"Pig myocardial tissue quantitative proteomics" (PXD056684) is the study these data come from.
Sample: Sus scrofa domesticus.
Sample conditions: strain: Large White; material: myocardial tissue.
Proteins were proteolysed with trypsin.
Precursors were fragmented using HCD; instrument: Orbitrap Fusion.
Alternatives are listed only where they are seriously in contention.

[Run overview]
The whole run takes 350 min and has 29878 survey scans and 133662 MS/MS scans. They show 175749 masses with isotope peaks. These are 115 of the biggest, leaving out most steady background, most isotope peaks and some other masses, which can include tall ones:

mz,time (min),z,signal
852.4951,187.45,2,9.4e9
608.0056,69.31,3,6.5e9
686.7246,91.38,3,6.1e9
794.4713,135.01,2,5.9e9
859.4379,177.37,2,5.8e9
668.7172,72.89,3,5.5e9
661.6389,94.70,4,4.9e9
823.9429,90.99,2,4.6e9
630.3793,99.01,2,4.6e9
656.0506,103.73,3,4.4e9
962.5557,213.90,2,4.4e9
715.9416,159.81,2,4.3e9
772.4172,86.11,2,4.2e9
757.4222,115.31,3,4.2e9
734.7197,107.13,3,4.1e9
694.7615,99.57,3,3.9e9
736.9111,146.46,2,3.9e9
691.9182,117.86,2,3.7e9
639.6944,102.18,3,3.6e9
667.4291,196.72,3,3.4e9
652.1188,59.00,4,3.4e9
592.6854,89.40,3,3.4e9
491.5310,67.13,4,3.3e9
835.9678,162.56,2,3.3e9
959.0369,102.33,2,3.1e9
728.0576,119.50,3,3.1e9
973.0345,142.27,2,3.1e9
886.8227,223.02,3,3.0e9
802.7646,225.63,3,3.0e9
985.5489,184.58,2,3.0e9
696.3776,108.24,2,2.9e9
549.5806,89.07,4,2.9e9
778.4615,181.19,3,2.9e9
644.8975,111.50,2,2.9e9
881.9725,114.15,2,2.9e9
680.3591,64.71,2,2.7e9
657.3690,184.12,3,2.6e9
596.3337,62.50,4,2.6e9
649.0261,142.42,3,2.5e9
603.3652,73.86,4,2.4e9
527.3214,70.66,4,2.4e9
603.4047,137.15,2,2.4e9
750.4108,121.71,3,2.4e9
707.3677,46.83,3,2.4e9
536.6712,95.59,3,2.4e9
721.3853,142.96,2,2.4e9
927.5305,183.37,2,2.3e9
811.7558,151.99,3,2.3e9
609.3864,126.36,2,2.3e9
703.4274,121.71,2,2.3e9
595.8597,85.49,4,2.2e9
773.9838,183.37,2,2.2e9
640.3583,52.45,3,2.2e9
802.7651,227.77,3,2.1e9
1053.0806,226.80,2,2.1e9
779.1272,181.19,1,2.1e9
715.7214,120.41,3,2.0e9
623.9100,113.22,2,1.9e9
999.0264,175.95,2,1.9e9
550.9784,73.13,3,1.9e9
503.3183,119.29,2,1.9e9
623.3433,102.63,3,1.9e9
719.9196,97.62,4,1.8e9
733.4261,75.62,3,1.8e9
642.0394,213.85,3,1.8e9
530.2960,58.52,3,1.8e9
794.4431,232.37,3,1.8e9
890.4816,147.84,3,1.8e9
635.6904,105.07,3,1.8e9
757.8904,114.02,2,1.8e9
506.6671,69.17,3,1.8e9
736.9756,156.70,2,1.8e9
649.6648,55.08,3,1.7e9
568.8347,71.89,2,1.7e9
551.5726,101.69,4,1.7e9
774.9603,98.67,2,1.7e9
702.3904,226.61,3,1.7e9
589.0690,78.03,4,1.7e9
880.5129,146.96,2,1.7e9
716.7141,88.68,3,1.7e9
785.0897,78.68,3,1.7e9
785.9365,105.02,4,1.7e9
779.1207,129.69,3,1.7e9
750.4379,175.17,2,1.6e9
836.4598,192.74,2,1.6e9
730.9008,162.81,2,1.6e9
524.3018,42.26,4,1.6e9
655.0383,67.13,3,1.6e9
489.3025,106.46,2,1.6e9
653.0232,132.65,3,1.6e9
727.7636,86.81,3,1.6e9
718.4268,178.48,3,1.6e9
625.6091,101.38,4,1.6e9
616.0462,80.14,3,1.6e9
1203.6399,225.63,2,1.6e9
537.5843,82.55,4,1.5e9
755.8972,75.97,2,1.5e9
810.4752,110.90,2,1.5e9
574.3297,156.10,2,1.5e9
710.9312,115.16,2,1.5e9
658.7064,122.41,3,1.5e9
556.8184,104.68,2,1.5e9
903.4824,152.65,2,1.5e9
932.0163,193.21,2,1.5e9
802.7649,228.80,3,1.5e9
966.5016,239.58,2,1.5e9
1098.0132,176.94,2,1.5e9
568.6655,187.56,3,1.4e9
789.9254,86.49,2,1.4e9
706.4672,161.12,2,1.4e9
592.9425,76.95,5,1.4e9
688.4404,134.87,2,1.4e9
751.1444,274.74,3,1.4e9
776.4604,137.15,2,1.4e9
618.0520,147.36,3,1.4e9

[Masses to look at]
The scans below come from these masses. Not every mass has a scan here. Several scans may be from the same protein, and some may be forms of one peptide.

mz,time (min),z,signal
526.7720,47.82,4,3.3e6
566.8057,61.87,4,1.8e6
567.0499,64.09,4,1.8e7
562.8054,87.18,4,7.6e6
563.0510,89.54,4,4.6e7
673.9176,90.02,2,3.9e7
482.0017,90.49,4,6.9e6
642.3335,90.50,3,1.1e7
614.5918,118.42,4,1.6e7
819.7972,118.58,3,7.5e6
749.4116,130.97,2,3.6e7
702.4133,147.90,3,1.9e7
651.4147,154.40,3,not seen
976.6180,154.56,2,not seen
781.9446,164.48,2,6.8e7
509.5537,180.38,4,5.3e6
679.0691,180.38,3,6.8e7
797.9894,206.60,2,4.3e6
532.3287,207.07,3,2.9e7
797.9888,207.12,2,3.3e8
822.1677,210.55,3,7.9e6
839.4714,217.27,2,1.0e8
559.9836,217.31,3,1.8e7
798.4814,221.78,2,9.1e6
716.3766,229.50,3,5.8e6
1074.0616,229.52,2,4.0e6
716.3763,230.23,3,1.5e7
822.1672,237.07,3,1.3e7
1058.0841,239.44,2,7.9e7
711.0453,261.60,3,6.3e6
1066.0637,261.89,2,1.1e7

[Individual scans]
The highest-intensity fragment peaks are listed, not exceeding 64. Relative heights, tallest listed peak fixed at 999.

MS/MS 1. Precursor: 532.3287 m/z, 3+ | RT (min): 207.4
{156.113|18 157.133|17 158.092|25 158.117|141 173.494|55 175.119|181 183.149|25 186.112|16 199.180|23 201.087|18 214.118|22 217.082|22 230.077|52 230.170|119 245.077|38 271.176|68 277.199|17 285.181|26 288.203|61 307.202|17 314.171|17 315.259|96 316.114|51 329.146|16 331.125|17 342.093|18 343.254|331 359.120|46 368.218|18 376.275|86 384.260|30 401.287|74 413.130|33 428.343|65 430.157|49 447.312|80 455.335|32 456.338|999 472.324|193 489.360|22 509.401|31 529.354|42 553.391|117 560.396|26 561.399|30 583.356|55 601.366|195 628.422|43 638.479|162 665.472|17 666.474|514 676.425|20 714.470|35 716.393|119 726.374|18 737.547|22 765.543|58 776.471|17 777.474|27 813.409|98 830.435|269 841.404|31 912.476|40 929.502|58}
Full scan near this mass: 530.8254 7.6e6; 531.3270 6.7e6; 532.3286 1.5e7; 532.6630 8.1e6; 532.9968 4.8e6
Marked peaks: y1-NH3 (158.092), y1 (175.119), internal EA (201.087), internal VN (214.118), internal DE-CO (217.082), internal ND (230.077), intact tag (230.170), internal DE (245.077), y2-NH3 (271.176), y2 (288.203), internal EAL (314.171), a1 (315.259), internal DEA (316.114), internal VND (329.146), b1 (343.254), internal NDE (359.120), y3-NH3 (384.260), y3 (401.287), a2 (428.343), internal NDEA (430.157), b2 (456.338), y4 (472.324), b3 (553.391), y5-H2O (583.356), y5 (601.366), a4 (638.479), b4 (666.474), y6 (716.393), a5 (737.547), b5 (765.543), y7-NH3 (813.409), y7 (830.435), y8-NH3 (912.476), y8 (929.502)
Hits:
#1 (+229.16)-LLPLVNDEALIR 99%
From: Alpha-1,4 glucan phosphorylase (A0A8D1HY44)

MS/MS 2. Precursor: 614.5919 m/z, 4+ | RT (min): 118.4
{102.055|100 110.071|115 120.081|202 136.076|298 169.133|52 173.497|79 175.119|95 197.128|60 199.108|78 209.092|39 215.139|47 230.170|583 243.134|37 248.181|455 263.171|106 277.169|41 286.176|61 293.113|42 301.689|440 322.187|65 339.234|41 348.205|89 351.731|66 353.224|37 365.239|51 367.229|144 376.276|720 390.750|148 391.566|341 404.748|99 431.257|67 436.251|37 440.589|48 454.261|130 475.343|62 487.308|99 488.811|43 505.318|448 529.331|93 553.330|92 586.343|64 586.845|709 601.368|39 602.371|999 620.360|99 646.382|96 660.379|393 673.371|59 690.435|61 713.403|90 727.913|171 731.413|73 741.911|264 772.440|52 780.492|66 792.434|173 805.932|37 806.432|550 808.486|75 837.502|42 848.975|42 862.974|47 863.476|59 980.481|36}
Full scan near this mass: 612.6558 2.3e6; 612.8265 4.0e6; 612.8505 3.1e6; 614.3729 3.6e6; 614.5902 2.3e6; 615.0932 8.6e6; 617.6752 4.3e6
Marked peaks: imm(E) (102.055), imm(H) (110.071), imm(F) (120.081), imm(Y) (136.076), internal EL-CO (215.139), intact tag (230.170), internal EL (243.134), b3 2+ (277.169), internal YE (293.113), y3 2+ (301.689), a1 (339.234), b5 3+ (353.224), b1 (367.229), y1 (376.276), b6 3+ (391.566), b2-H2O (436.251), b7 3+ (440.589), b2 (454.261), y2-H2O (487.308), y2 (505.318), b5 2+ (529.331), b3 (553.330), b6 2+ (586.845), y3 (602.371), internal FK(+229.16)D (620.360), b7 2+ (660.379), y4-H2O (713.403), y4 (731.413), b8 2+ (741.911), b9 2+ (806.432), b10 2+ (862.974), b10 2+ 13C (863.476)
Hits:
#1 (+229.16)-HSVFK(+229.16)DFYELEPEK(+229.16) 99%
From: Alpha-1,4 glucan phosphorylase (A0A8D1HY44)

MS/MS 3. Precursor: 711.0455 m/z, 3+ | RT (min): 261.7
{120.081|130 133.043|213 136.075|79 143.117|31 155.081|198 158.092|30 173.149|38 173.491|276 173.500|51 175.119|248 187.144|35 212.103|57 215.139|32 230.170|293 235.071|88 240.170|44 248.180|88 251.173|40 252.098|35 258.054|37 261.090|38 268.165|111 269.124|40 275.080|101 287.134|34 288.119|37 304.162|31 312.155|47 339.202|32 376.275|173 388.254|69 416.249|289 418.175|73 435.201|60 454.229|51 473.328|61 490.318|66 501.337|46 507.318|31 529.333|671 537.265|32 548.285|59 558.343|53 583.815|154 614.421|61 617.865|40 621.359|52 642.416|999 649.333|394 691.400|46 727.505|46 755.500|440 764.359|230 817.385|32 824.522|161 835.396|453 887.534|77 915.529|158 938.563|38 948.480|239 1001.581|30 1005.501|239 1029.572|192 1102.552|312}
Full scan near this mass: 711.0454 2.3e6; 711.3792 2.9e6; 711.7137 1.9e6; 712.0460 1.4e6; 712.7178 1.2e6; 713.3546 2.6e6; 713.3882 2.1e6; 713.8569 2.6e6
Marked peaks: imm(C(cam)) (133.043), internal PG (155.081), y1-NH3 (158.092), y1 (175.119), internal TI-CO (187.144), internal NP (212.103), internal TI (215.139), intact tag (230.170), internal ME (261.090), internal PGL (268.165), internal NPG (269.124), internal C(+57.02)N (275.080), y2-NH3 (287.134), internal ADT (288.119), y2 (304.162), internal PGLA (339.202), a1 (388.254), b1 (416.249), y3-NH3 (418.175), y3 (435.201), internal PGLAD (454.229), a2 (501.337), b2 (529.333), y4 (548.285), a3 (614.421), b3 (642.416), y5 (649.333), a4 (727.505), b4 (755.500), y6 (764.359), y7-H2O (817.385), y7 (835.396), a5 (887.534), b5 (915.529), y8 (948.480), a6 (1001.581), y9 (1005.501), b6 (1029.572), y10 (1102.552)
Hits:
#1 (+229.16)-WLLLC(+57.02)NPGLADTIMER 99%
From: Alpha-1,4 glucan phosphorylase (A0A8D1HY44)

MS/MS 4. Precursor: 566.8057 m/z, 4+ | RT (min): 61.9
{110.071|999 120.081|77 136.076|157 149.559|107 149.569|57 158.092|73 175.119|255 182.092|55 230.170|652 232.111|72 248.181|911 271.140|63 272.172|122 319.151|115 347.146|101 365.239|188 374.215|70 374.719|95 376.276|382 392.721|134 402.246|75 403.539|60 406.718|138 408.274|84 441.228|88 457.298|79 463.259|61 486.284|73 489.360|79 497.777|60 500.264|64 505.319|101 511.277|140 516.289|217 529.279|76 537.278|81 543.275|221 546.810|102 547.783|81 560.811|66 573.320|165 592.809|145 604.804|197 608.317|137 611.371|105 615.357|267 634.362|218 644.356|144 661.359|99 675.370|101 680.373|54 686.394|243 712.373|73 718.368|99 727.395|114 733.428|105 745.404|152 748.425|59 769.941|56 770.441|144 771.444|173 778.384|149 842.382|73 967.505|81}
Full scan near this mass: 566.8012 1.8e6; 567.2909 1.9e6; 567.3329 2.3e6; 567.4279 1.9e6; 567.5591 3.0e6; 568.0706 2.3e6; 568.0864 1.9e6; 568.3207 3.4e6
Marked peaks: imm(H) (110.071), y1-NH3 (158.092), y1 (175.119), intact tag (230.170), internal VNG (271.140), y4 (402.246), b5 2+ (406.718), b2 (457.298), b6 2+ (463.259), y5 (516.289), b7 2+ (543.275), b8 2+ (592.809), b4-CH4SO (611.371), y6 (615.357), b4 (675.370), y7 (686.394), b11-H2O 2+ (712.373), b5-CH4SO (748.425), y10 (967.505)
Hits:
#1 (+229.16)-INM(+15.99)AHLC(+57.02)VIGSHAVNGVAR 99%
From: Alpha-1,4 glucan phosphorylase (A0A8D1HY44)

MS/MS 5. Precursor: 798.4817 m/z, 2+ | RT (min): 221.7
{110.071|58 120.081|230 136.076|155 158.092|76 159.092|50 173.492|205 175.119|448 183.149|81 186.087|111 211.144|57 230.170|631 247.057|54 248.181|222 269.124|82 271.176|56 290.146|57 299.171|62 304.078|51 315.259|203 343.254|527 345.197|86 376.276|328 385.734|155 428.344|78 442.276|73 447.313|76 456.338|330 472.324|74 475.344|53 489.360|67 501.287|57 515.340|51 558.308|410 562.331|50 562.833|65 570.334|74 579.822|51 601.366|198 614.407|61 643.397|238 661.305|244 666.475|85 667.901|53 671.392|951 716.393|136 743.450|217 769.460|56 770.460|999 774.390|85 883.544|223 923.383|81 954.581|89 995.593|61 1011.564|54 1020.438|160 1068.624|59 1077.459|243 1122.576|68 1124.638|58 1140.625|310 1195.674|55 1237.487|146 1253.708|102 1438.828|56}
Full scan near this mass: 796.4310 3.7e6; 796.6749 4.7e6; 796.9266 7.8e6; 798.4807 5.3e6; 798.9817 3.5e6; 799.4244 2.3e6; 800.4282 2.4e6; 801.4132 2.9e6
Relative to scan 1, this peptide measures about 0.98 Da heavier. Recurring here: that scan's b1, b2, b4, y1, y4, y5 and y6.
Marked peaks: y1-NH3 (158.092), y1 (175.119), intact tag (230.170), y2-NH3 (271.176), a1 (315.259), b1 (343.254), a2 (428.344), b2 (456.338), y4 (472.324), y5 (601.366), b4 (666.475), y6 (716.393), b7 (995.593), b8 (1124.638), y10 (1140.625), b9 (1195.674), y11 (1253.708)
Hits:
#1 (+229.16)-LLPLVN(+0.98)DEALIR 98%
From: Alpha-1,4 glucan phosphorylase (A0A8D1HY44)

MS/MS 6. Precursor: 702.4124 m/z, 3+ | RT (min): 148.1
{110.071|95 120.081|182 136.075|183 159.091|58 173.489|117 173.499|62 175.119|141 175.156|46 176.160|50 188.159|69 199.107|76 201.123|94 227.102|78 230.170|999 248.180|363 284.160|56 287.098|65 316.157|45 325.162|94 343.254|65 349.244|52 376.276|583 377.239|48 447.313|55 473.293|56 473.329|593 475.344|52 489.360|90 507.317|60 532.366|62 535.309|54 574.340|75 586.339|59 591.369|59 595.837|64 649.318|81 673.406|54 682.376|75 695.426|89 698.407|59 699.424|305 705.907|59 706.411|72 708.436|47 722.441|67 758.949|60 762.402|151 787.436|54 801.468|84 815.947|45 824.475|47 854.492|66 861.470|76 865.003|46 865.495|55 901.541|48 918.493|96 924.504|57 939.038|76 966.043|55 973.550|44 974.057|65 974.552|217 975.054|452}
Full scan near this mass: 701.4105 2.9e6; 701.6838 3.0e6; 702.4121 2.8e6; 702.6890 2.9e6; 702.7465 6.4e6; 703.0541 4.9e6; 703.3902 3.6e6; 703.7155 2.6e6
Marked peaks: imm(F) (120.081), imm(Y) (136.075), intact tag (230.170), a1 (349.244), y1 (376.276), b1 (377.239), y2 (475.344), a3 (507.317), y3 (532.366), b3 (535.309), y6 2+ (591.369), b4 (682.376), y4 (695.426), b8 2+ (705.907), b8 2+ 13C (706.411), b9 2+ (787.436), b10 2+ (815.947), y5 (824.475), y11 2+ (865.003), b6 (924.504)
Hits:
#1 (+229.16)-FSAFLEK(+229.16)EYGVK(+229.16) 99%
From: Alpha-1,4 glucan phosphorylase (A0A8D1HY44)
Further peaks fit a co-eluting peptide: (+229.16)-GM(+15.99)NTLVGYDLVPEPK(+229.16) (3+), giving y2 (473.329), b4 (649.318), y4 (699.424), b5 (762.402), b6 (861.470), b7 (918.493)

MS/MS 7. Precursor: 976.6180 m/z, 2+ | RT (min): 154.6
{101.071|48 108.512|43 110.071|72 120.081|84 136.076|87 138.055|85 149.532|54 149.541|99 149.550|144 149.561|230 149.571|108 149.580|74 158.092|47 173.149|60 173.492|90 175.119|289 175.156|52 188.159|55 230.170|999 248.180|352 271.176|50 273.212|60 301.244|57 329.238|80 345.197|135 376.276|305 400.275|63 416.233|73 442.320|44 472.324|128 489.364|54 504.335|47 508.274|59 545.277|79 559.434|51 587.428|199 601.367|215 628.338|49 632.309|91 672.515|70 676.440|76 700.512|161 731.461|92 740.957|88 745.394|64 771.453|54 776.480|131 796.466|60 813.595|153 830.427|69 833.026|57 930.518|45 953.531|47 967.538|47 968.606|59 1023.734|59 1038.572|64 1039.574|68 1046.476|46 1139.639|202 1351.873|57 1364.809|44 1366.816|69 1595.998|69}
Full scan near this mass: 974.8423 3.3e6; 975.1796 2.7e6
Compared with scan 1, the neutral mass is about 357.26 Da heavier. Recurring here: that scan's y1, y4 and y5. Shifted by that mass: that scan's b1 to 700.512 (b2 here), b2 to 813.595 (b3 here), b4 to 1023.734 (b5 here).
Marked peaks: y1-NH3 (158.092), y1 (175.119), intact tag (230.170), y2-NH3 (271.176), y4 (472.324), a1 (559.434), b1 (587.428), y5 (601.367), a2 (672.515), b8 2+ (676.440), b2 (700.512), b9 2+ (740.957), b10 2+ (776.480), b3 (813.595), b11 2+ (833.026), b5 (1023.734), y10 (1139.639), b8 (1351.873)
Hits:
#1 (+229.16)-K(+229.16)LLPLVNDEALIR 99%
From: Alpha-1,4 glucan phosphorylase (A0A8D1HY44)

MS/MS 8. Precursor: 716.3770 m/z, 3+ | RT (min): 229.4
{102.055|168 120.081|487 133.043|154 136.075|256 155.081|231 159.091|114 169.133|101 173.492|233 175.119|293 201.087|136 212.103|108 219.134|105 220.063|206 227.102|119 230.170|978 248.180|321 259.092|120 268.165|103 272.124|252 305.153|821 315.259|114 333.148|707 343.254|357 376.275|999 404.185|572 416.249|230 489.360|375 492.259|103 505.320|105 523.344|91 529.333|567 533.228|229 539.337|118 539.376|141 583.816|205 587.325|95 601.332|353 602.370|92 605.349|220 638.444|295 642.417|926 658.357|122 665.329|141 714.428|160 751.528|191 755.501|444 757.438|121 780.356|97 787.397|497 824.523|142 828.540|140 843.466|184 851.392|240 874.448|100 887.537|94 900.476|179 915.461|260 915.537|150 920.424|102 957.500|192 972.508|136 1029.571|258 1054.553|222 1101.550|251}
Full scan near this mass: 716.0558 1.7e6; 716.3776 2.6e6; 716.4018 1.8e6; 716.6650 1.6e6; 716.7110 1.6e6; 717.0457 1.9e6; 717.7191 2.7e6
Relative to scan 3, this peptide measures about 15.99 Da heavier. The peaks in common include scan 3's b1, b2, b3, b4, b5, b6 and y1. Shifted by that mass: scan 3's y5 to 665.329, y6 to 780.356, y7 to 851.392.
Marked peaks: imm(E) (102.055), imm(C(cam)) (133.043), imm(W) (159.091), y1 (175.119), intact tag (230.170), internal PGL (268.165), b1 (416.249), b2 (529.333), y5-CH4SO (601.332), b3 (642.417), y5 (665.329), b4 (755.501), y6 (780.356), y7-CH4SO (787.397), y7 (851.392), a5 (887.537), y8-CH4SO (900.476), b5 (915.537), y9-CH4SO (957.500), b6 (1029.571), y10-CH4SO (1054.553)
Hits:
#1 (+229.16)-WLLLC(+57.02)NPGLADTIM(+15.99)ER 99%
From: Alpha-1,4 glucan phosphorylase (A0A8D1HY44)

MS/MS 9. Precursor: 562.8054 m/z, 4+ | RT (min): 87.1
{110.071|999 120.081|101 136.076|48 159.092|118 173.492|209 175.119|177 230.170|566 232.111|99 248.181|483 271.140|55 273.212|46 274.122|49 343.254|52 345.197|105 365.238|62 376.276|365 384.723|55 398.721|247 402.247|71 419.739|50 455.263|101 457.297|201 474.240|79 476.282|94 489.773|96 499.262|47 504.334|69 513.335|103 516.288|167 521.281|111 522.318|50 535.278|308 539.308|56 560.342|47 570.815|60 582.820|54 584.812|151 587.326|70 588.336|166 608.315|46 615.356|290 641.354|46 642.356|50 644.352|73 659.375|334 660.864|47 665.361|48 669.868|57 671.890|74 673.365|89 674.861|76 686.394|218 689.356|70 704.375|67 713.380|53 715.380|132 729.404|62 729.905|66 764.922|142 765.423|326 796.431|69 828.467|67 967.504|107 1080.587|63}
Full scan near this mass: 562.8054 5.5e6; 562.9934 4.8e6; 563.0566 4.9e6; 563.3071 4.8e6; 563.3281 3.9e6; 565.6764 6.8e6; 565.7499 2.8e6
Relative to scan 4, this peptide measures about 16.00 Da lighter. Shared peaks include scan 4's b2, y1, y4, y5, y6, y7 and y10. Moved by the same mass, divided by the ion's charge: that scan's b4 to 659.375, b5 2+ to 398.721, b6 2+ to 455.263, b7 2+ to 535.278, b8 2+ to 584.812.
Marked peaks: imm(H) (110.071), y1 (175.119), intact tag (230.170), internal VNG (271.140), internal LC(+57.02) (274.122), b1 (343.254), b5 2+ (398.721), y4 (402.247), b6 2+ (455.263), b2 (457.297), y5-NH3 (499.262), y5 (516.288), b7 2+ (535.278), a3 (560.342), b8 2+ (584.812), b3 (588.336), y6 (615.356), b9 2+ (641.354), b4 (659.375), b10-H2O 2+ (660.864), b10 2+ (669.868), y7 (686.394), b11-H2O 2+ (704.375), b11 2+ (713.380), b5 (796.431), y10 (967.504), y11 (1080.587)
Hits:
#1 (+229.16)-INMAHLC(+57.02)VIGSHAVNGVAR 99%
From: Alpha-1,4 glucan phosphorylase (A0A8D1HY44)

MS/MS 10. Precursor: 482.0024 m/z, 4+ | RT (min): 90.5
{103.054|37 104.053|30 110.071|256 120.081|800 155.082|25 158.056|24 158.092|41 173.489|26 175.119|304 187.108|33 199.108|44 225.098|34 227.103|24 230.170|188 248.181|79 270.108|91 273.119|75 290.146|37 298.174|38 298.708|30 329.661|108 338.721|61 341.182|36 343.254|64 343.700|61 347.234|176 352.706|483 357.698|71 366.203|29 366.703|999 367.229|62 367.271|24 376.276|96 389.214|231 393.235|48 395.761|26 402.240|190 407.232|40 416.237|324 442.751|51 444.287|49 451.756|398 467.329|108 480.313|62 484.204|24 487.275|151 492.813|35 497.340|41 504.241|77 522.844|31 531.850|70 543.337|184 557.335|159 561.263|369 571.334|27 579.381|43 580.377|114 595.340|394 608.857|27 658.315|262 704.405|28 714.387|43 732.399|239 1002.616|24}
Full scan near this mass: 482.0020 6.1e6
Marked peaks: imm(H) (110.071), imm(F) (120.081), internal PG (155.082), y1-NH3 (158.092), y1 (175.119), intact tag (230.170), internal PGD (270.108), y2-NH3 (273.119), y2 (290.146), b3 2+ (298.174), y6 2+ (329.661), b4-H2O 2+ (357.698), b4 2+ (366.703), b1 (367.229), y3 (389.214), b5-H2O 2+ (407.232), b5 2+ (416.237), b6-H2O 2+ (442.751), b6 2+ (451.756), b2 (480.313), internal PGDVD (484.204), b7 2+ (487.275), y4 (504.241), y5 (561.263), b3 (595.340), y6 (658.315), a4 (704.405), b4-H2O (714.387), b4 (732.399)
Hits:
#1 (+229.16)-HLDHVAAFFPGDVDR 99%
From: Alpha-1,4 glucan phosphorylase (A0A8D1HY44)

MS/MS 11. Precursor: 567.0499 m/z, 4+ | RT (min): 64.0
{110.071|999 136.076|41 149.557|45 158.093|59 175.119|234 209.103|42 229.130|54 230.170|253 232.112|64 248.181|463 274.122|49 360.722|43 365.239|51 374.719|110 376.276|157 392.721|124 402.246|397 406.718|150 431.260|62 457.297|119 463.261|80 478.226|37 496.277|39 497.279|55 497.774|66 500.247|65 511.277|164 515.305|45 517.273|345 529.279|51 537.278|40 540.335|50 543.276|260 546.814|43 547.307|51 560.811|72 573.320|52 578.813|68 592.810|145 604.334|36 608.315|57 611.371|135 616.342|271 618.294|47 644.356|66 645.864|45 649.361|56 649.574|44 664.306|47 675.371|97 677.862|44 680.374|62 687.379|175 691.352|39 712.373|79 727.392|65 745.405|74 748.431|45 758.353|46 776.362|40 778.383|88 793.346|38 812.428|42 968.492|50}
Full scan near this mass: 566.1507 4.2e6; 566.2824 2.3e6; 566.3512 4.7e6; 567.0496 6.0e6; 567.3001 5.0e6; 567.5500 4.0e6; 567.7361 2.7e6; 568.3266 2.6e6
Compared with scan 4, the neutral mass is about 0.98 Da heavier. Shared peaks include that scan's b2, b4, b5 2+, b6 2+, b7 2+, b8 2+, y1 and y4. Moved by the same mass: that scan's y5 to 517.273, y6 to 616.342, y7 to 687.379, y10 to 968.492.
Marked peaks: imm(H) (110.071), y1-NH3 (158.093), y1 (175.119), internal AH (209.103), y2-NH3 (229.130), intact tag (230.170), internal LC(+57.02) (274.122), y4 (402.246), b5 2+ (406.718), b2 (457.297), b6 2+ (463.261), y5-NH3 (500.247), y5 (517.273), b3-CH4SO (540.335), b7 2+ (543.276), b8 2+ (592.810), b3 (604.334), b4-CH4SO (611.371), y6 (616.342), b4 (675.371), b10 2+ (677.862), y7 (687.379), b11-H2O 2+ (712.373), b5-CH4SO (748.431), b5 (812.428), y10 (968.492)
Hits:
#1 (+229.16)-INM(+15.99)AHLC(+57.02)VIGSHAVN(+0.98)GVAR 99%
From: Alpha-1,4 glucan phosphorylase (A0A8D1HY44)

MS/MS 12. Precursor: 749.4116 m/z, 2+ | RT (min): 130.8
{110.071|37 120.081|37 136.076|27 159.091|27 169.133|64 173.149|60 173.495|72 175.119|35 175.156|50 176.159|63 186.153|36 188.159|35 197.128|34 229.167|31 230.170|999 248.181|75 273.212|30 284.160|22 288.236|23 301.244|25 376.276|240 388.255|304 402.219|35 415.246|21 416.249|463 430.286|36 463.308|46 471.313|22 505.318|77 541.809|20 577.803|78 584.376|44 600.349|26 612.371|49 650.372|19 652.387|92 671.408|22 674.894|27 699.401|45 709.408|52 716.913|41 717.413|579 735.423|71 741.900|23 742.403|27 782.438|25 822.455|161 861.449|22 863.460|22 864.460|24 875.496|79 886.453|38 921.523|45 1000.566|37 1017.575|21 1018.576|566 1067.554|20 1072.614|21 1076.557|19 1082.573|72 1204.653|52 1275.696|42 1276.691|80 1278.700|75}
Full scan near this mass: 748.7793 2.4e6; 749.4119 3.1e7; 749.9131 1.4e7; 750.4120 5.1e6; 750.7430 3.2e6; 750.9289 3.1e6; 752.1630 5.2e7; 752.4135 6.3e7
Marked peaks: imm(F) (120.081), imm(W) (159.091), intact tag (230.170), internal PVS (284.160), y1 (376.276), a1 (388.255), b1 (416.249), y2 (505.318), a3 (584.376), b3 (612.371), y3 (652.387), a4 (671.408), b4 (699.401), precursor-CH4SO 2+ (717.413), y4-CH4SO (735.423), b5-CH4SO (782.438), y5-CH4SO (822.455), y5 (886.453), y6-CH4SO (921.523), y7-CH4SO (1018.576), y7 (1082.573)
Hits:
#1 (+229.16)-WPVSM(+15.99)FEK(+229.16) 99%
From: Alpha-1,4 glucan phosphorylase (A0A8D1HY44)

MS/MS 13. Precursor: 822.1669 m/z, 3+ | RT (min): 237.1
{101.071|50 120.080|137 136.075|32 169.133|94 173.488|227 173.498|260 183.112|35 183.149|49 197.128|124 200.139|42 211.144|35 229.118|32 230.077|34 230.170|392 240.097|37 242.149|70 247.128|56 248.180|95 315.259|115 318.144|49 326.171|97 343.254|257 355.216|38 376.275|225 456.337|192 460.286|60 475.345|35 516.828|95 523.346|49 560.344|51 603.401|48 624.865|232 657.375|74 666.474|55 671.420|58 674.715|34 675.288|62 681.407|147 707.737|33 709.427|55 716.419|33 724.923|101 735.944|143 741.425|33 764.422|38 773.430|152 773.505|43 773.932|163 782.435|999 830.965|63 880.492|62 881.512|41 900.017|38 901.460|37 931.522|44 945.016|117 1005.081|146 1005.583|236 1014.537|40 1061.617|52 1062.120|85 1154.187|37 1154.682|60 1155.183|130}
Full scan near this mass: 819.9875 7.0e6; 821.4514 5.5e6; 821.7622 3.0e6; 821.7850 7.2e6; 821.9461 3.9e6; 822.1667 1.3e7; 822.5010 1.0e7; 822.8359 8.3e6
Compared with scan 1, the neutral mass is about 869.51 Da heavier. Recurring here: scan 1's b1, b2 and b4.
Marked peaks: imm(Q) (101.071), intact tag (230.170), a1 (315.259), b1 (343.254), y1 (376.275), b2 (456.337), y2 (475.345), y3 (603.401), b4 (666.474), y10 2+ (671.420), y11 2+ (735.944), y5 (773.505), y14 2+ (900.017), y16 2+ (1005.081), y16 2+ 13C (1005.583), y17 2+ (1061.617), y17 2+ 13C (1062.120)
Hits:
#1 (+229.16)-LLPLVNDEALIRDVAQVK(+229.16) 99%
From: Alpha-1,4 glucan phosphorylase (A0A8D1HY44)

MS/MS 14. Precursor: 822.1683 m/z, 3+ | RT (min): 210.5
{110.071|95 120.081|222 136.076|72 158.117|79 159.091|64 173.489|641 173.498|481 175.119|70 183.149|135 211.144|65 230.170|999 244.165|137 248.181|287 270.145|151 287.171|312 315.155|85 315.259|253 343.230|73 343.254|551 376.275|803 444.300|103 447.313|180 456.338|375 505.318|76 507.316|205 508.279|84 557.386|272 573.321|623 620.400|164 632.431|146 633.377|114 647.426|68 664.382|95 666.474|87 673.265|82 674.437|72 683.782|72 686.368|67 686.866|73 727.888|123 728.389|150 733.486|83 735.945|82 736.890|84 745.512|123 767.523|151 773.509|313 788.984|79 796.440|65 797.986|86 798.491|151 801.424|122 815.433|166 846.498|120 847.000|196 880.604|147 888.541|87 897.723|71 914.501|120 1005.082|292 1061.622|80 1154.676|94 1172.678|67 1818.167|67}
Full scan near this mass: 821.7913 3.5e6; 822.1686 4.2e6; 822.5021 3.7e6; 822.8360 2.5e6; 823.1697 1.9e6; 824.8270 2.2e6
The same precursor as scan 13, but 27 min earlier. The peaks in common include that scan's b1, b2, b4, y1, y5, y11 2+, y16 2+ and y17 2+.
Marked peaks: intact tag (230.170), a1 (315.259), b1 (343.254), y1 (376.275), b2 (456.338), b4 (666.474), y4 (674.437), y11 2+ (735.945), y5 (773.509), b12 2+ (788.984), b13 2+ (846.498), b13 2+ 13C (847.000), y6 (888.541), y16 2+ (1005.082), y17 2+ (1061.622)
Hits:
#1 (+229.16)-LLPLVNDEALIRDVAQVK(+229.16) 90%
From: Alpha-1,4 glucan phosphorylase (A0A8D1HY44)

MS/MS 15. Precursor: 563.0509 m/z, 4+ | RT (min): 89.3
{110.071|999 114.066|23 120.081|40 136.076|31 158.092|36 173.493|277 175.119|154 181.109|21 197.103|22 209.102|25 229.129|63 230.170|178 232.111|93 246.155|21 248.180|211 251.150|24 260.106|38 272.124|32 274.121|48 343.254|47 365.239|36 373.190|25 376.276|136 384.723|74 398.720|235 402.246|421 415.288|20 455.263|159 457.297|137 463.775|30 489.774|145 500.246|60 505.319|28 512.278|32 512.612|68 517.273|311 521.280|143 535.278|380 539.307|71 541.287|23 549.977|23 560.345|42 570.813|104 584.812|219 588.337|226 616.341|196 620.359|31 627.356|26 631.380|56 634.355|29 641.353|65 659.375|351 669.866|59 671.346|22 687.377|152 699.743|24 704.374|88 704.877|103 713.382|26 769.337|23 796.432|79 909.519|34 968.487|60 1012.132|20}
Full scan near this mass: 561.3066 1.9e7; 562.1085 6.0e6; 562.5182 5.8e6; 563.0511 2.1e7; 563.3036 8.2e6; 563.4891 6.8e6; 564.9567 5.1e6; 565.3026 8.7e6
Against scan 9, the neutral mass is about 0.98 Da heavier. Recurring here: that scan's b6 2+, b7 2+, b8 2+, b9 2+, b10 2+, b11 2+, y1 and y4. Shifted by that mass: that scan's y5 to 517.273, y6 to 616.341, y7 to 687.377, y10 to 968.487.
Marked peaks: imm(H) (110.071), y1-NH3 (158.092), y1 (175.119), internal AH-CO (181.109), internal AH (209.102), y2-NH3 (229.129), intact tag (230.170), internal C(+57.02)V-CO (232.111), y2 (246.155), internal HL (251.150), internal C(+57.02)V (260.106), internal VN(+0.98)G (272.124), internal LC(+57.02) (274.121), b1 (343.254), internal LC(+57.02)V (373.190), b5 2+ (398.720), y4 (402.246), b6 2+ (455.263), b2 (457.297), y5-NH3 (500.246), y5 (517.273), b7 2+ (535.278), y11 2+ (541.287), a3 (560.345), b8 2+ (584.812), b3 (588.337), y6 (616.341), a4 (631.380), b9 2+ (641.353), b4 (659.375), b10 2+ (669.866), y7 (687.377), b11-H2O 2+ (704.374), b11-H2O 2+ 13C (704.877), b11 2+ (713.382), b5 (796.432), b6 (909.519), y10 (968.487)
Hits:
#1 (+229.16)-INMAHLC(+57.02)VIGSHAVN(+0.98)GVAR 99%
From: Alpha-1,4 glucan phosphorylase (A0A8D1HY44)

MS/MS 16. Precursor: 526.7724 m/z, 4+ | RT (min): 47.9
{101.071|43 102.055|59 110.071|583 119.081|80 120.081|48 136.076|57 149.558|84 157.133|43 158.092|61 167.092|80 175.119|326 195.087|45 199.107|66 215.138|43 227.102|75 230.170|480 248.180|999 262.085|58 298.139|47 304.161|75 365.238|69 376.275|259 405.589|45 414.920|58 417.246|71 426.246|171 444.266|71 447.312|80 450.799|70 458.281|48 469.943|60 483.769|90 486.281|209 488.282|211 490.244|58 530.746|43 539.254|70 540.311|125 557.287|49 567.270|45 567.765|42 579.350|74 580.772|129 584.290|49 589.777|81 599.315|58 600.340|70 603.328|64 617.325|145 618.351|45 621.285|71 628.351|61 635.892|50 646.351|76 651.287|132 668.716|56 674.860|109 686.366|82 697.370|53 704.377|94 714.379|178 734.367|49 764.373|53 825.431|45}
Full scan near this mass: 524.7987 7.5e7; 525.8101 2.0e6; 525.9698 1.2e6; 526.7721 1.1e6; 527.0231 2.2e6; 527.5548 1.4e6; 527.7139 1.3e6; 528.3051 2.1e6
Marked peaks: imm(E) (102.055), imm(H) (110.071), imm(Y) (136.076), y1-NH3 (158.092), y1 (175.119), intact tag (230.170), internal PEA (298.139), y2 (304.161), y3 (417.246), y4 (488.282), b7 2+ (539.254), b8-H2O 2+ (580.772), b8 2+ (589.777), y5-H2O (599.315), y5 (617.325), y6 (714.379)
Hits:
#1 (+229.16)-TC(+57.02)AYTNHTVLPEALER 99%
From: Alpha-1,4 glucan phosphorylase (A0A8D1HY44)

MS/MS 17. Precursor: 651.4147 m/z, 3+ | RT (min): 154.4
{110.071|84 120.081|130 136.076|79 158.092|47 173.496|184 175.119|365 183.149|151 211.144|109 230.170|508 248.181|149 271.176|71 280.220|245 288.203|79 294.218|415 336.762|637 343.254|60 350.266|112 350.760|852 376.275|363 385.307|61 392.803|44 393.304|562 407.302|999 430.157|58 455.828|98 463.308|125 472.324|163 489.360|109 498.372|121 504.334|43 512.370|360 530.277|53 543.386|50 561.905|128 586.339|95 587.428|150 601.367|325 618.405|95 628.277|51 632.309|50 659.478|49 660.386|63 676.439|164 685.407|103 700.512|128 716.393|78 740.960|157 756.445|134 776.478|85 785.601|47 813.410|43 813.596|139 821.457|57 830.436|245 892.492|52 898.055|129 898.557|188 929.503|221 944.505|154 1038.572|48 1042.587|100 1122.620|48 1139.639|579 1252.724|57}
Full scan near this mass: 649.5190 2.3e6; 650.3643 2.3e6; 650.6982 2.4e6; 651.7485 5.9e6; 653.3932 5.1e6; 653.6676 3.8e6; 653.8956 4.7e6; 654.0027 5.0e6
Same neutral mass as scan 7, in a different charge state and at about the same time. Recurring here: that scan's b3, b8 2+, b9 2+, b10 2+, y1, y4, y5 and y10.
Marked peaks: y1-NH3 (158.092), y1 (175.119), internal LP-CO (183.149), internal LP (211.144), intact tag (230.170), y2-NH3 (271.176), y2 (288.203), b1 2+ (294.218), b2 2+ (350.760), b3 2+ (407.302), internal NDEA (430.157), b4 2+ (455.828), y4 (472.324), b5 2+ (512.370), b6 2+ (561.905), b1 (587.428), y5 (601.367), b8 2+ (676.439), b2 (700.512), y6 (716.393), b9 2+ (740.960), b10 2+ (776.478), a3 (785.601), y7-NH3 (813.410), b3 (813.596), y7 (830.436), y8 (929.503), y9 (1042.587), y10-NH3 (1122.620), y10 (1139.639), y11 (1252.724)
Hits:
#1 (+229.16)-K(+229.16)LLPLVNDEALIR 99%
From: Alpha-1,4 glucan phosphorylase (A0A8D1HY44)

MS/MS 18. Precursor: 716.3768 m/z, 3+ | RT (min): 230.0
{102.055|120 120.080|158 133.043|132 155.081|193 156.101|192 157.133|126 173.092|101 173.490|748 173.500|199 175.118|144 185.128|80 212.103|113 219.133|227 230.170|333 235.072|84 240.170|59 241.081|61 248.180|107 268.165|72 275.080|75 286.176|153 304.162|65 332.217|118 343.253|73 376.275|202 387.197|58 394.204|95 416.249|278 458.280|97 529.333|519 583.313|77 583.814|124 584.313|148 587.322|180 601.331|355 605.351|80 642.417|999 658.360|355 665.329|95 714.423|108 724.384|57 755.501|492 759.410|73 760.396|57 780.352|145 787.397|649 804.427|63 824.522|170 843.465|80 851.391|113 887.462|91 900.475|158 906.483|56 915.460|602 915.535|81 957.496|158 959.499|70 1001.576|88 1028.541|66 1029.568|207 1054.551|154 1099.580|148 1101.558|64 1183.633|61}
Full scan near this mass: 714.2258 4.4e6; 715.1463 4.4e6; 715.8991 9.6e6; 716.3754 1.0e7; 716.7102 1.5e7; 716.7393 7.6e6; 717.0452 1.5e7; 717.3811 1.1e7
Same precursor as scan 8. Recurring here: that scan's b3, b4, b5, b6, y1, y5, y6 and y7.
Marked peaks: imm(E) (102.055), imm(C(cam)) (133.043), y1 (175.118), intact tag (230.170), internal PGL (268.165), y2 (304.162), y3-CH4SO (387.197), b1 (416.249), b2 (529.333), y5-CH4SO (601.331), b3 (642.417), y5 (665.329), b4 (755.501), y6 (780.352), y7-CH4SO (787.397), y7 (851.391), y8-CH4SO (900.475), b5 (915.535), y9-CH4SO (957.496), a6 (1001.576), b6 (1029.568), y10-CH4SO (1054.551)
Hits:
#1 (+229.16)-WLLLC(+57.02)NPGLADTIM(+15.99)ER 99%
From: Alpha-1,4 glucan phosphorylase (A0A8D1HY44)

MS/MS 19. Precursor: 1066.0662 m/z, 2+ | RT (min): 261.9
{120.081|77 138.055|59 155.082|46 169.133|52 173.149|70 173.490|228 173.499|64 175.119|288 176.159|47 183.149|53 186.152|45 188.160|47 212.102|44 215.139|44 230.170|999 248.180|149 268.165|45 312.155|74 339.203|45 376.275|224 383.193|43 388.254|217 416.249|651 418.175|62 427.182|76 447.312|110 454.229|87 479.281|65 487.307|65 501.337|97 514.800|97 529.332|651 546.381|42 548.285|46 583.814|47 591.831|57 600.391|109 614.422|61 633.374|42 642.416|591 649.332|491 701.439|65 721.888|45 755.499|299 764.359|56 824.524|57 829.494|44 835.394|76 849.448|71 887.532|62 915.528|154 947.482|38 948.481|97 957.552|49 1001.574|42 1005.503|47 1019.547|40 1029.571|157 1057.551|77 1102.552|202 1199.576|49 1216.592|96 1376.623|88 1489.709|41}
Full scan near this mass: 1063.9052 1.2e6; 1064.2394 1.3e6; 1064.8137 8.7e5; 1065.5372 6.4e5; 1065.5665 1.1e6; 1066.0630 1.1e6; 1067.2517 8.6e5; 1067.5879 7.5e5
The same neutral mass as scan 3, in a different charge state and at about the same time. Recurring here: that scan's y1, y4, y5, y6, y7, y8, y9 and y10.
Marked peaks: internal PG (155.082), y1 (175.119), internal NP (212.102), internal TI (215.139), intact tag (230.170), internal PGL (268.165), internal PGLA (339.203), a1 (388.254), b1 (416.249), y3-NH3 (418.175), internal PGLAD (454.229), a2 (501.337), b2 (529.332), y4 (548.285), a3 (614.422), b3 (642.416), y5 (649.332), b4 (755.499), y6 (764.359), y7 (835.394), a5 (887.532), b5 (915.528), y8 (948.481), a6 (1001.574), y9 (1005.503), b6 (1029.571), precursor-NH3 2+ (1057.551), y10 (1102.552), y11-NH3 (1199.576), y11 (1216.592), y12 (1376.623), y13 (1489.709)
Hits:
#1 (+229.16)-WLLLC(+57.02)NPGLADTIMER 99%
From: Alpha-1,4 glucan phosphorylase (A0A8D1HY44)

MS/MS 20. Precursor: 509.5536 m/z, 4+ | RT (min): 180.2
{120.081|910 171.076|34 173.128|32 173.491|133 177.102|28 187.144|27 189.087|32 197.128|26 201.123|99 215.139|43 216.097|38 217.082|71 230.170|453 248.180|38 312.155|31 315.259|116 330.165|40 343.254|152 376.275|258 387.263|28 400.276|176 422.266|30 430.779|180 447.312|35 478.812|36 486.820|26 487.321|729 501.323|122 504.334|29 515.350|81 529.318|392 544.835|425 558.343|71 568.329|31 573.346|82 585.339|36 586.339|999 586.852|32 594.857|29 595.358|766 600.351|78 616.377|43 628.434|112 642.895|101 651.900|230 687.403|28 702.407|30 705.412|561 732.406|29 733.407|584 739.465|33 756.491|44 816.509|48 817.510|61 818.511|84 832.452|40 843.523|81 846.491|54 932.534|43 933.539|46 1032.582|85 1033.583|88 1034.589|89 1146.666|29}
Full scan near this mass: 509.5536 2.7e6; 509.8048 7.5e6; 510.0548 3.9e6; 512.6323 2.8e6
Marked peaks: imm(F) (120.081), internal LS-CO (173.128), internal LT-CO (187.144), internal TD-CO (189.087), internal LT-H2O (197.128), internal LS (201.123), internal LT (215.139), internal SQ (216.097), internal TD (217.082), intact tag (230.170), internal LTD-H2O (312.155), a1 (315.259), internal LTD (330.165), b1 (343.254), y1 (376.275), y4 2+ (387.263), b2 (400.276), y5-NH3 2+ (422.266), y5 2+ (430.779), y6-NH3 2+ (478.812), y6 2+ (487.321), a3 (501.323), y2-NH3 (515.350), b3 (529.318), y7 2+ (544.835), a4 (558.343), b4-H2O (568.329), b4 (586.339), y8 2+ (595.358), y3-NH3 (628.434), y9-H2O 2+ (642.895), y9 2+ (651.900), a5 (705.412), b5 (733.407), y4-NH3 (756.491), y5-NH3 (843.523), b6 (846.491)
Hits:
#1 (+229.16)-IGEGFLTDLSQLRK(+229.16) 99%
From: Alpha-1,4 glucan phosphorylase (A0A8D1HY44)

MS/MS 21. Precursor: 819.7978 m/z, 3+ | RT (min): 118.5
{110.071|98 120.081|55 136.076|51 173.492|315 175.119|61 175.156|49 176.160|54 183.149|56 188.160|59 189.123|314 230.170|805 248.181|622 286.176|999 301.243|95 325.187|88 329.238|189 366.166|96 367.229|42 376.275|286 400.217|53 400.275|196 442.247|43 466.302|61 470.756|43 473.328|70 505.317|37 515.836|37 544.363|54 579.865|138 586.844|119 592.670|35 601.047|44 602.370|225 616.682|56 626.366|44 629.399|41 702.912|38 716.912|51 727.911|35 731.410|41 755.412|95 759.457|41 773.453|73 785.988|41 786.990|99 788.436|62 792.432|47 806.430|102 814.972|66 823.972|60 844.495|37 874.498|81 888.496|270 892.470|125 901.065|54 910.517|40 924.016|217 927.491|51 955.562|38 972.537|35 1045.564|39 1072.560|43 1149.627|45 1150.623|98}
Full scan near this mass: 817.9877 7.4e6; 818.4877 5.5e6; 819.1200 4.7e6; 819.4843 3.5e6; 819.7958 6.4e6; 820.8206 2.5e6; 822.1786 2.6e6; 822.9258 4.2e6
Marked peaks: imm(H) (110.071), imm(F) (120.081), imm(Y) (136.076), intact tag (230.170), b1 (367.229), y1 (376.275), y2 (505.317), b6 2+ (586.844), y3 (602.370), y4 (731.410), b9 2+ (806.430), y5 (844.495), b11 2+ (927.491)
Hits:
#1 (+229.16)-HSVFK(+229.16)DFYELEPEK(+229.16) picked at isotope +2 75%
#2 other 25%
From: Alpha-1,4 glucan phosphorylase (A0A8D1HY44), if the peptide is right

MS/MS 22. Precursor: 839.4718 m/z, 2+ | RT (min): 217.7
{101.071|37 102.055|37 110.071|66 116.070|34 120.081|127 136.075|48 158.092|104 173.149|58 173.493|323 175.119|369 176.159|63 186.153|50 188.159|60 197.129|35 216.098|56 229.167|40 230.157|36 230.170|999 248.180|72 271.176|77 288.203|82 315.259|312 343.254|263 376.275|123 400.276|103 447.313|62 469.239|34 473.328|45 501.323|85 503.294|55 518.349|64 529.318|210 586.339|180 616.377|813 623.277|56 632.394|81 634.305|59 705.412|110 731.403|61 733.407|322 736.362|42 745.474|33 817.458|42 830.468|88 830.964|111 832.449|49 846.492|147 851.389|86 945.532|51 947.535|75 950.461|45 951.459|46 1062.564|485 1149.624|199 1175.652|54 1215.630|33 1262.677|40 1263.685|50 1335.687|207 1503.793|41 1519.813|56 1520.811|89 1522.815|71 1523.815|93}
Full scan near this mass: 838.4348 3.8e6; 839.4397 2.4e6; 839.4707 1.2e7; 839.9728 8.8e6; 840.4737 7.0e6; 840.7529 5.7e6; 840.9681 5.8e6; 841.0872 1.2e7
Relative to scan 20, this peptide measures about 357.26 Da lighter. Shared peaks include that scan's b1, b2, b3, b4, b5 and b6.
Marked peaks: imm(Q) (101.071), imm(E) (102.055), imm(F) (120.081), y1-NH3 (158.092), y1 (175.119), internal SQ (216.098), intact tag (230.170), y2-NH3 (271.176), y2 (288.203), a1 (315.259), b1 (343.254), b2 (400.276), a3 (501.323), y4 (503.294), b3 (529.318), b4 (586.339), y5 (616.377), a5 (705.412), y6 (731.403), b5 (733.407), precursor-H2O 2+ (830.468), precursor-NH3 2+ (830.964), y7 (832.449), b6 (846.492), y8 (945.532), b7 (947.535), b8 (1062.564), y10 (1149.624), b9 (1175.652), b10 (1262.677), b10 13C (1263.685), y12 (1335.687)
Hits:
#1 (+229.16)-IGEGFLTDLSQLR 99%
From: Alpha-1,4 glucan phosphorylase (A0A8D1HY44)

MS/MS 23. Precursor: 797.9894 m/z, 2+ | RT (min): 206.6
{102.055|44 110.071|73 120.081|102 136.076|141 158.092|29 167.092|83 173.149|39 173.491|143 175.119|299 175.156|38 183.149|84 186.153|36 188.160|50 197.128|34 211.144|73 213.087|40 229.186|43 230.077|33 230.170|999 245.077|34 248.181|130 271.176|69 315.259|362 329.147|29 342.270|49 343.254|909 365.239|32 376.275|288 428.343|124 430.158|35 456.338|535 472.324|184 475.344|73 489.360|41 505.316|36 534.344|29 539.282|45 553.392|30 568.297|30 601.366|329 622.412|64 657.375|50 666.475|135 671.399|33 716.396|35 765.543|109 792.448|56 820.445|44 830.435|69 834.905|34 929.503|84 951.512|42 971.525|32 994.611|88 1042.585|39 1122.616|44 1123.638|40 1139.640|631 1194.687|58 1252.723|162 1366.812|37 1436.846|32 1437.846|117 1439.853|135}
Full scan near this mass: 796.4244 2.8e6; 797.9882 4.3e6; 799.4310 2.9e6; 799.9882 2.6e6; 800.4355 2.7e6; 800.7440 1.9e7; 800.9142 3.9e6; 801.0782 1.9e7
The same neutral mass as scan 1, in a different charge state. Shared peaks include that scan's b4, b5, y1, y4, y5, y6, y7 and y8.
Marked peaks: imm(E) (102.055), y1-NH3 (158.092), y1 (175.119), internal LP-CO (183.149), internal LP (211.144), internal ND (230.077), intact tag (230.170), internal DE (245.077), y2-NH3 (271.176), a1 (315.259), internal VND (329.147), b1 (343.254), a2 (428.343), internal NDEA (430.158), b2 (456.338), y4 (472.324), internal PLVND (539.282), b3 (553.392), y5 (601.366), b4 (666.475), y6 (716.396), b5 (765.543), y7 (830.435), y8 (929.503), b7 (994.611), y9 (1042.585), y10-NH3 (1122.616), y10 (1139.640), b9 (1194.687), y11 (1252.723)
Hits:
#1 (+229.16)-LLPLVNDEALIR 99%
From: Alpha-1,4 glucan phosphorylase (A0A8D1HY44)

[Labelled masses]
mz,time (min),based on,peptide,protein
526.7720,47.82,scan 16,(+229.16)-TC(+57.02)AYTNHTVLPEALER,"Alpha-1,4 glucan phosphorylase (A0A8D1HY44)"
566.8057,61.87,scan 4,(+229.16)-INM(+15.99)AHLC(+57.02)VIGSHAVNGVAR,"Alpha-1,4 glucan phosphorylase (A0A8D1HY44)"
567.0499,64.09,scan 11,(+229.16)-INM(+15.99)AHLC(+57.02)VIGSHAVN(+0.98)GVAR,"Alpha-1,4 glucan phosphorylase (A0A8D1HY44)"
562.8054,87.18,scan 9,(+229.16)-INMAHLC(+57.02)VIGSHAVNGVAR,"Alpha-1,4 glucan phosphorylase (A0A8D1HY44)"
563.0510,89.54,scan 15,(+229.16)-INMAHLC(+57.02)VIGSHAVN(+0.98)GVAR,"Alpha-1,4 glucan phosphorylase (A0A8D1HY44)"
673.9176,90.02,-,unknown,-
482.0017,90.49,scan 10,(+229.16)-HLDHVAAFFPGDVDR,"Alpha-1,4 glucan phosphorylase (A0A8D1HY44)"
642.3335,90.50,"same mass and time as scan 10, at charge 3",(+229.16)-HLDHVAAFFPGDVDR,"Alpha-1,4 glucan phosphorylase (A0A8D1HY44)"
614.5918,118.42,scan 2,(+229.16)-HSVFK(+229.16)DFYELEPEK(+229.16),"Alpha-1,4 glucan phosphorylase (A0A8D1HY44)"
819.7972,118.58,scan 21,(+229.16)-HSVFK(+229.16)DFYELEPEK(+229.16) picked at isotope +2 (uncertain),"Alpha-1,4 glucan phosphorylase (A0A8D1HY44), if the peptide is right"
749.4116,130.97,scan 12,(+229.16)-WPVSM(+15.99)FEK(+229.16),"Alpha-1,4 glucan phosphorylase (A0A8D1HY44)"
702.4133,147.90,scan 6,(+229.16)-FSAFLEK(+229.16)EYGVK(+229.16),"Alpha-1,4 glucan phosphorylase (A0A8D1HY44)"
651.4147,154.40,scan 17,(+229.16)-K(+229.16)LLPLVNDEALIR,"Alpha-1,4 glucan phosphorylase (A0A8D1HY44)"
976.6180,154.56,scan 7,(+229.16)-K(+229.16)LLPLVNDEALIR,"Alpha-1,4 glucan phosphorylase (A0A8D1HY44)"
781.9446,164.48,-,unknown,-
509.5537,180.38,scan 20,(+229.16)-IGEGFLTDLSQLRK(+229.16),"Alpha-1,4 glucan phosphorylase (A0A8D1HY44)"
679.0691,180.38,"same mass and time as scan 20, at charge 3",(+229.16)-IGEGFLTDLSQLRK(+229.16),"Alpha-1,4 glucan phosphorylase (A0A8D1HY44)"
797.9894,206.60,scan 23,(+229.16)-LLPLVNDEALIR,"Alpha-1,4 glucan phosphorylase (A0A8D1HY44)"
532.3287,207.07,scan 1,(+229.16)-LLPLVNDEALIR,"Alpha-1,4 glucan phosphorylase (A0A8D1HY44)"
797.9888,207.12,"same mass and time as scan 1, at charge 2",(+229.16)-LLPLVNDEALIR,"Alpha-1,4 glucan phosphorylase (A0A8D1HY44)"
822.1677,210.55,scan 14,(+229.16)-LLPLVNDEALIRDVAQVK(+229.16),"Alpha-1,4 glucan phosphorylase (A0A8D1HY44)"
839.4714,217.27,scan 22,(+229.16)-IGEGFLTDLSQLR,"Alpha-1,4 glucan phosphorylase (A0A8D1HY44)"
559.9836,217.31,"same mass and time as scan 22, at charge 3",(+229.16)-IGEGFLTDLSQLR,"Alpha-1,4 glucan phosphorylase (A0A8D1HY44)"
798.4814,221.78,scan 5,(+229.16)-LLPLVN(+0.98)DEALIR,"Alpha-1,4 glucan phosphorylase (A0A8D1HY44)"
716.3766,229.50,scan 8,(+229.16)-WLLLC(+57.02)NPGLADTIM(+15.99)ER,"Alpha-1,4 glucan phosphorylase (A0A8D1HY44)"
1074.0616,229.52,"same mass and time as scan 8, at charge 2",(+229.16)-WLLLC(+57.02)NPGLADTIM(+15.99)ER,"Alpha-1,4 glucan phosphorylase (A0A8D1HY44)"
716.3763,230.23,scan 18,(+229.16)-WLLLC(+57.02)NPGLADTIM(+15.99)ER,"Alpha-1,4 glucan phosphorylase (A0A8D1HY44)"
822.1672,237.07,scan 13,(+229.16)-LLPLVNDEALIRDVAQVK(+229.16),"Alpha-1,4 glucan phosphorylase (A0A8D1HY44)"
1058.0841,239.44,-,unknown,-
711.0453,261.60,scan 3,(+229.16)-WLLLC(+57.02)NPGLADTIMER,"Alpha-1,4 glucan phosphorylase (A0A8D1HY44)"
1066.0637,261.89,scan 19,(+229.16)-WLLLC(+57.02)NPGLADTIMER,"Alpha-1,4 glucan phosphorylase (A0A8D1HY44)"

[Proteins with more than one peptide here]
- Scans 1, 2, 3, 4, 5, 6, 7, 8, 9, 10, 11, 12, 13, 14, 15, 16, 17, 18, 19, 20, 22 and 23: 12 peptides of Alpha-1,4 glucan phosphorylase (A0A8D1HY44). These scans cover residues 338-361, 377-391, 406-424, 432-445, 458-505 and 512-523 of its 809 residues. Scan 21 may belong here too.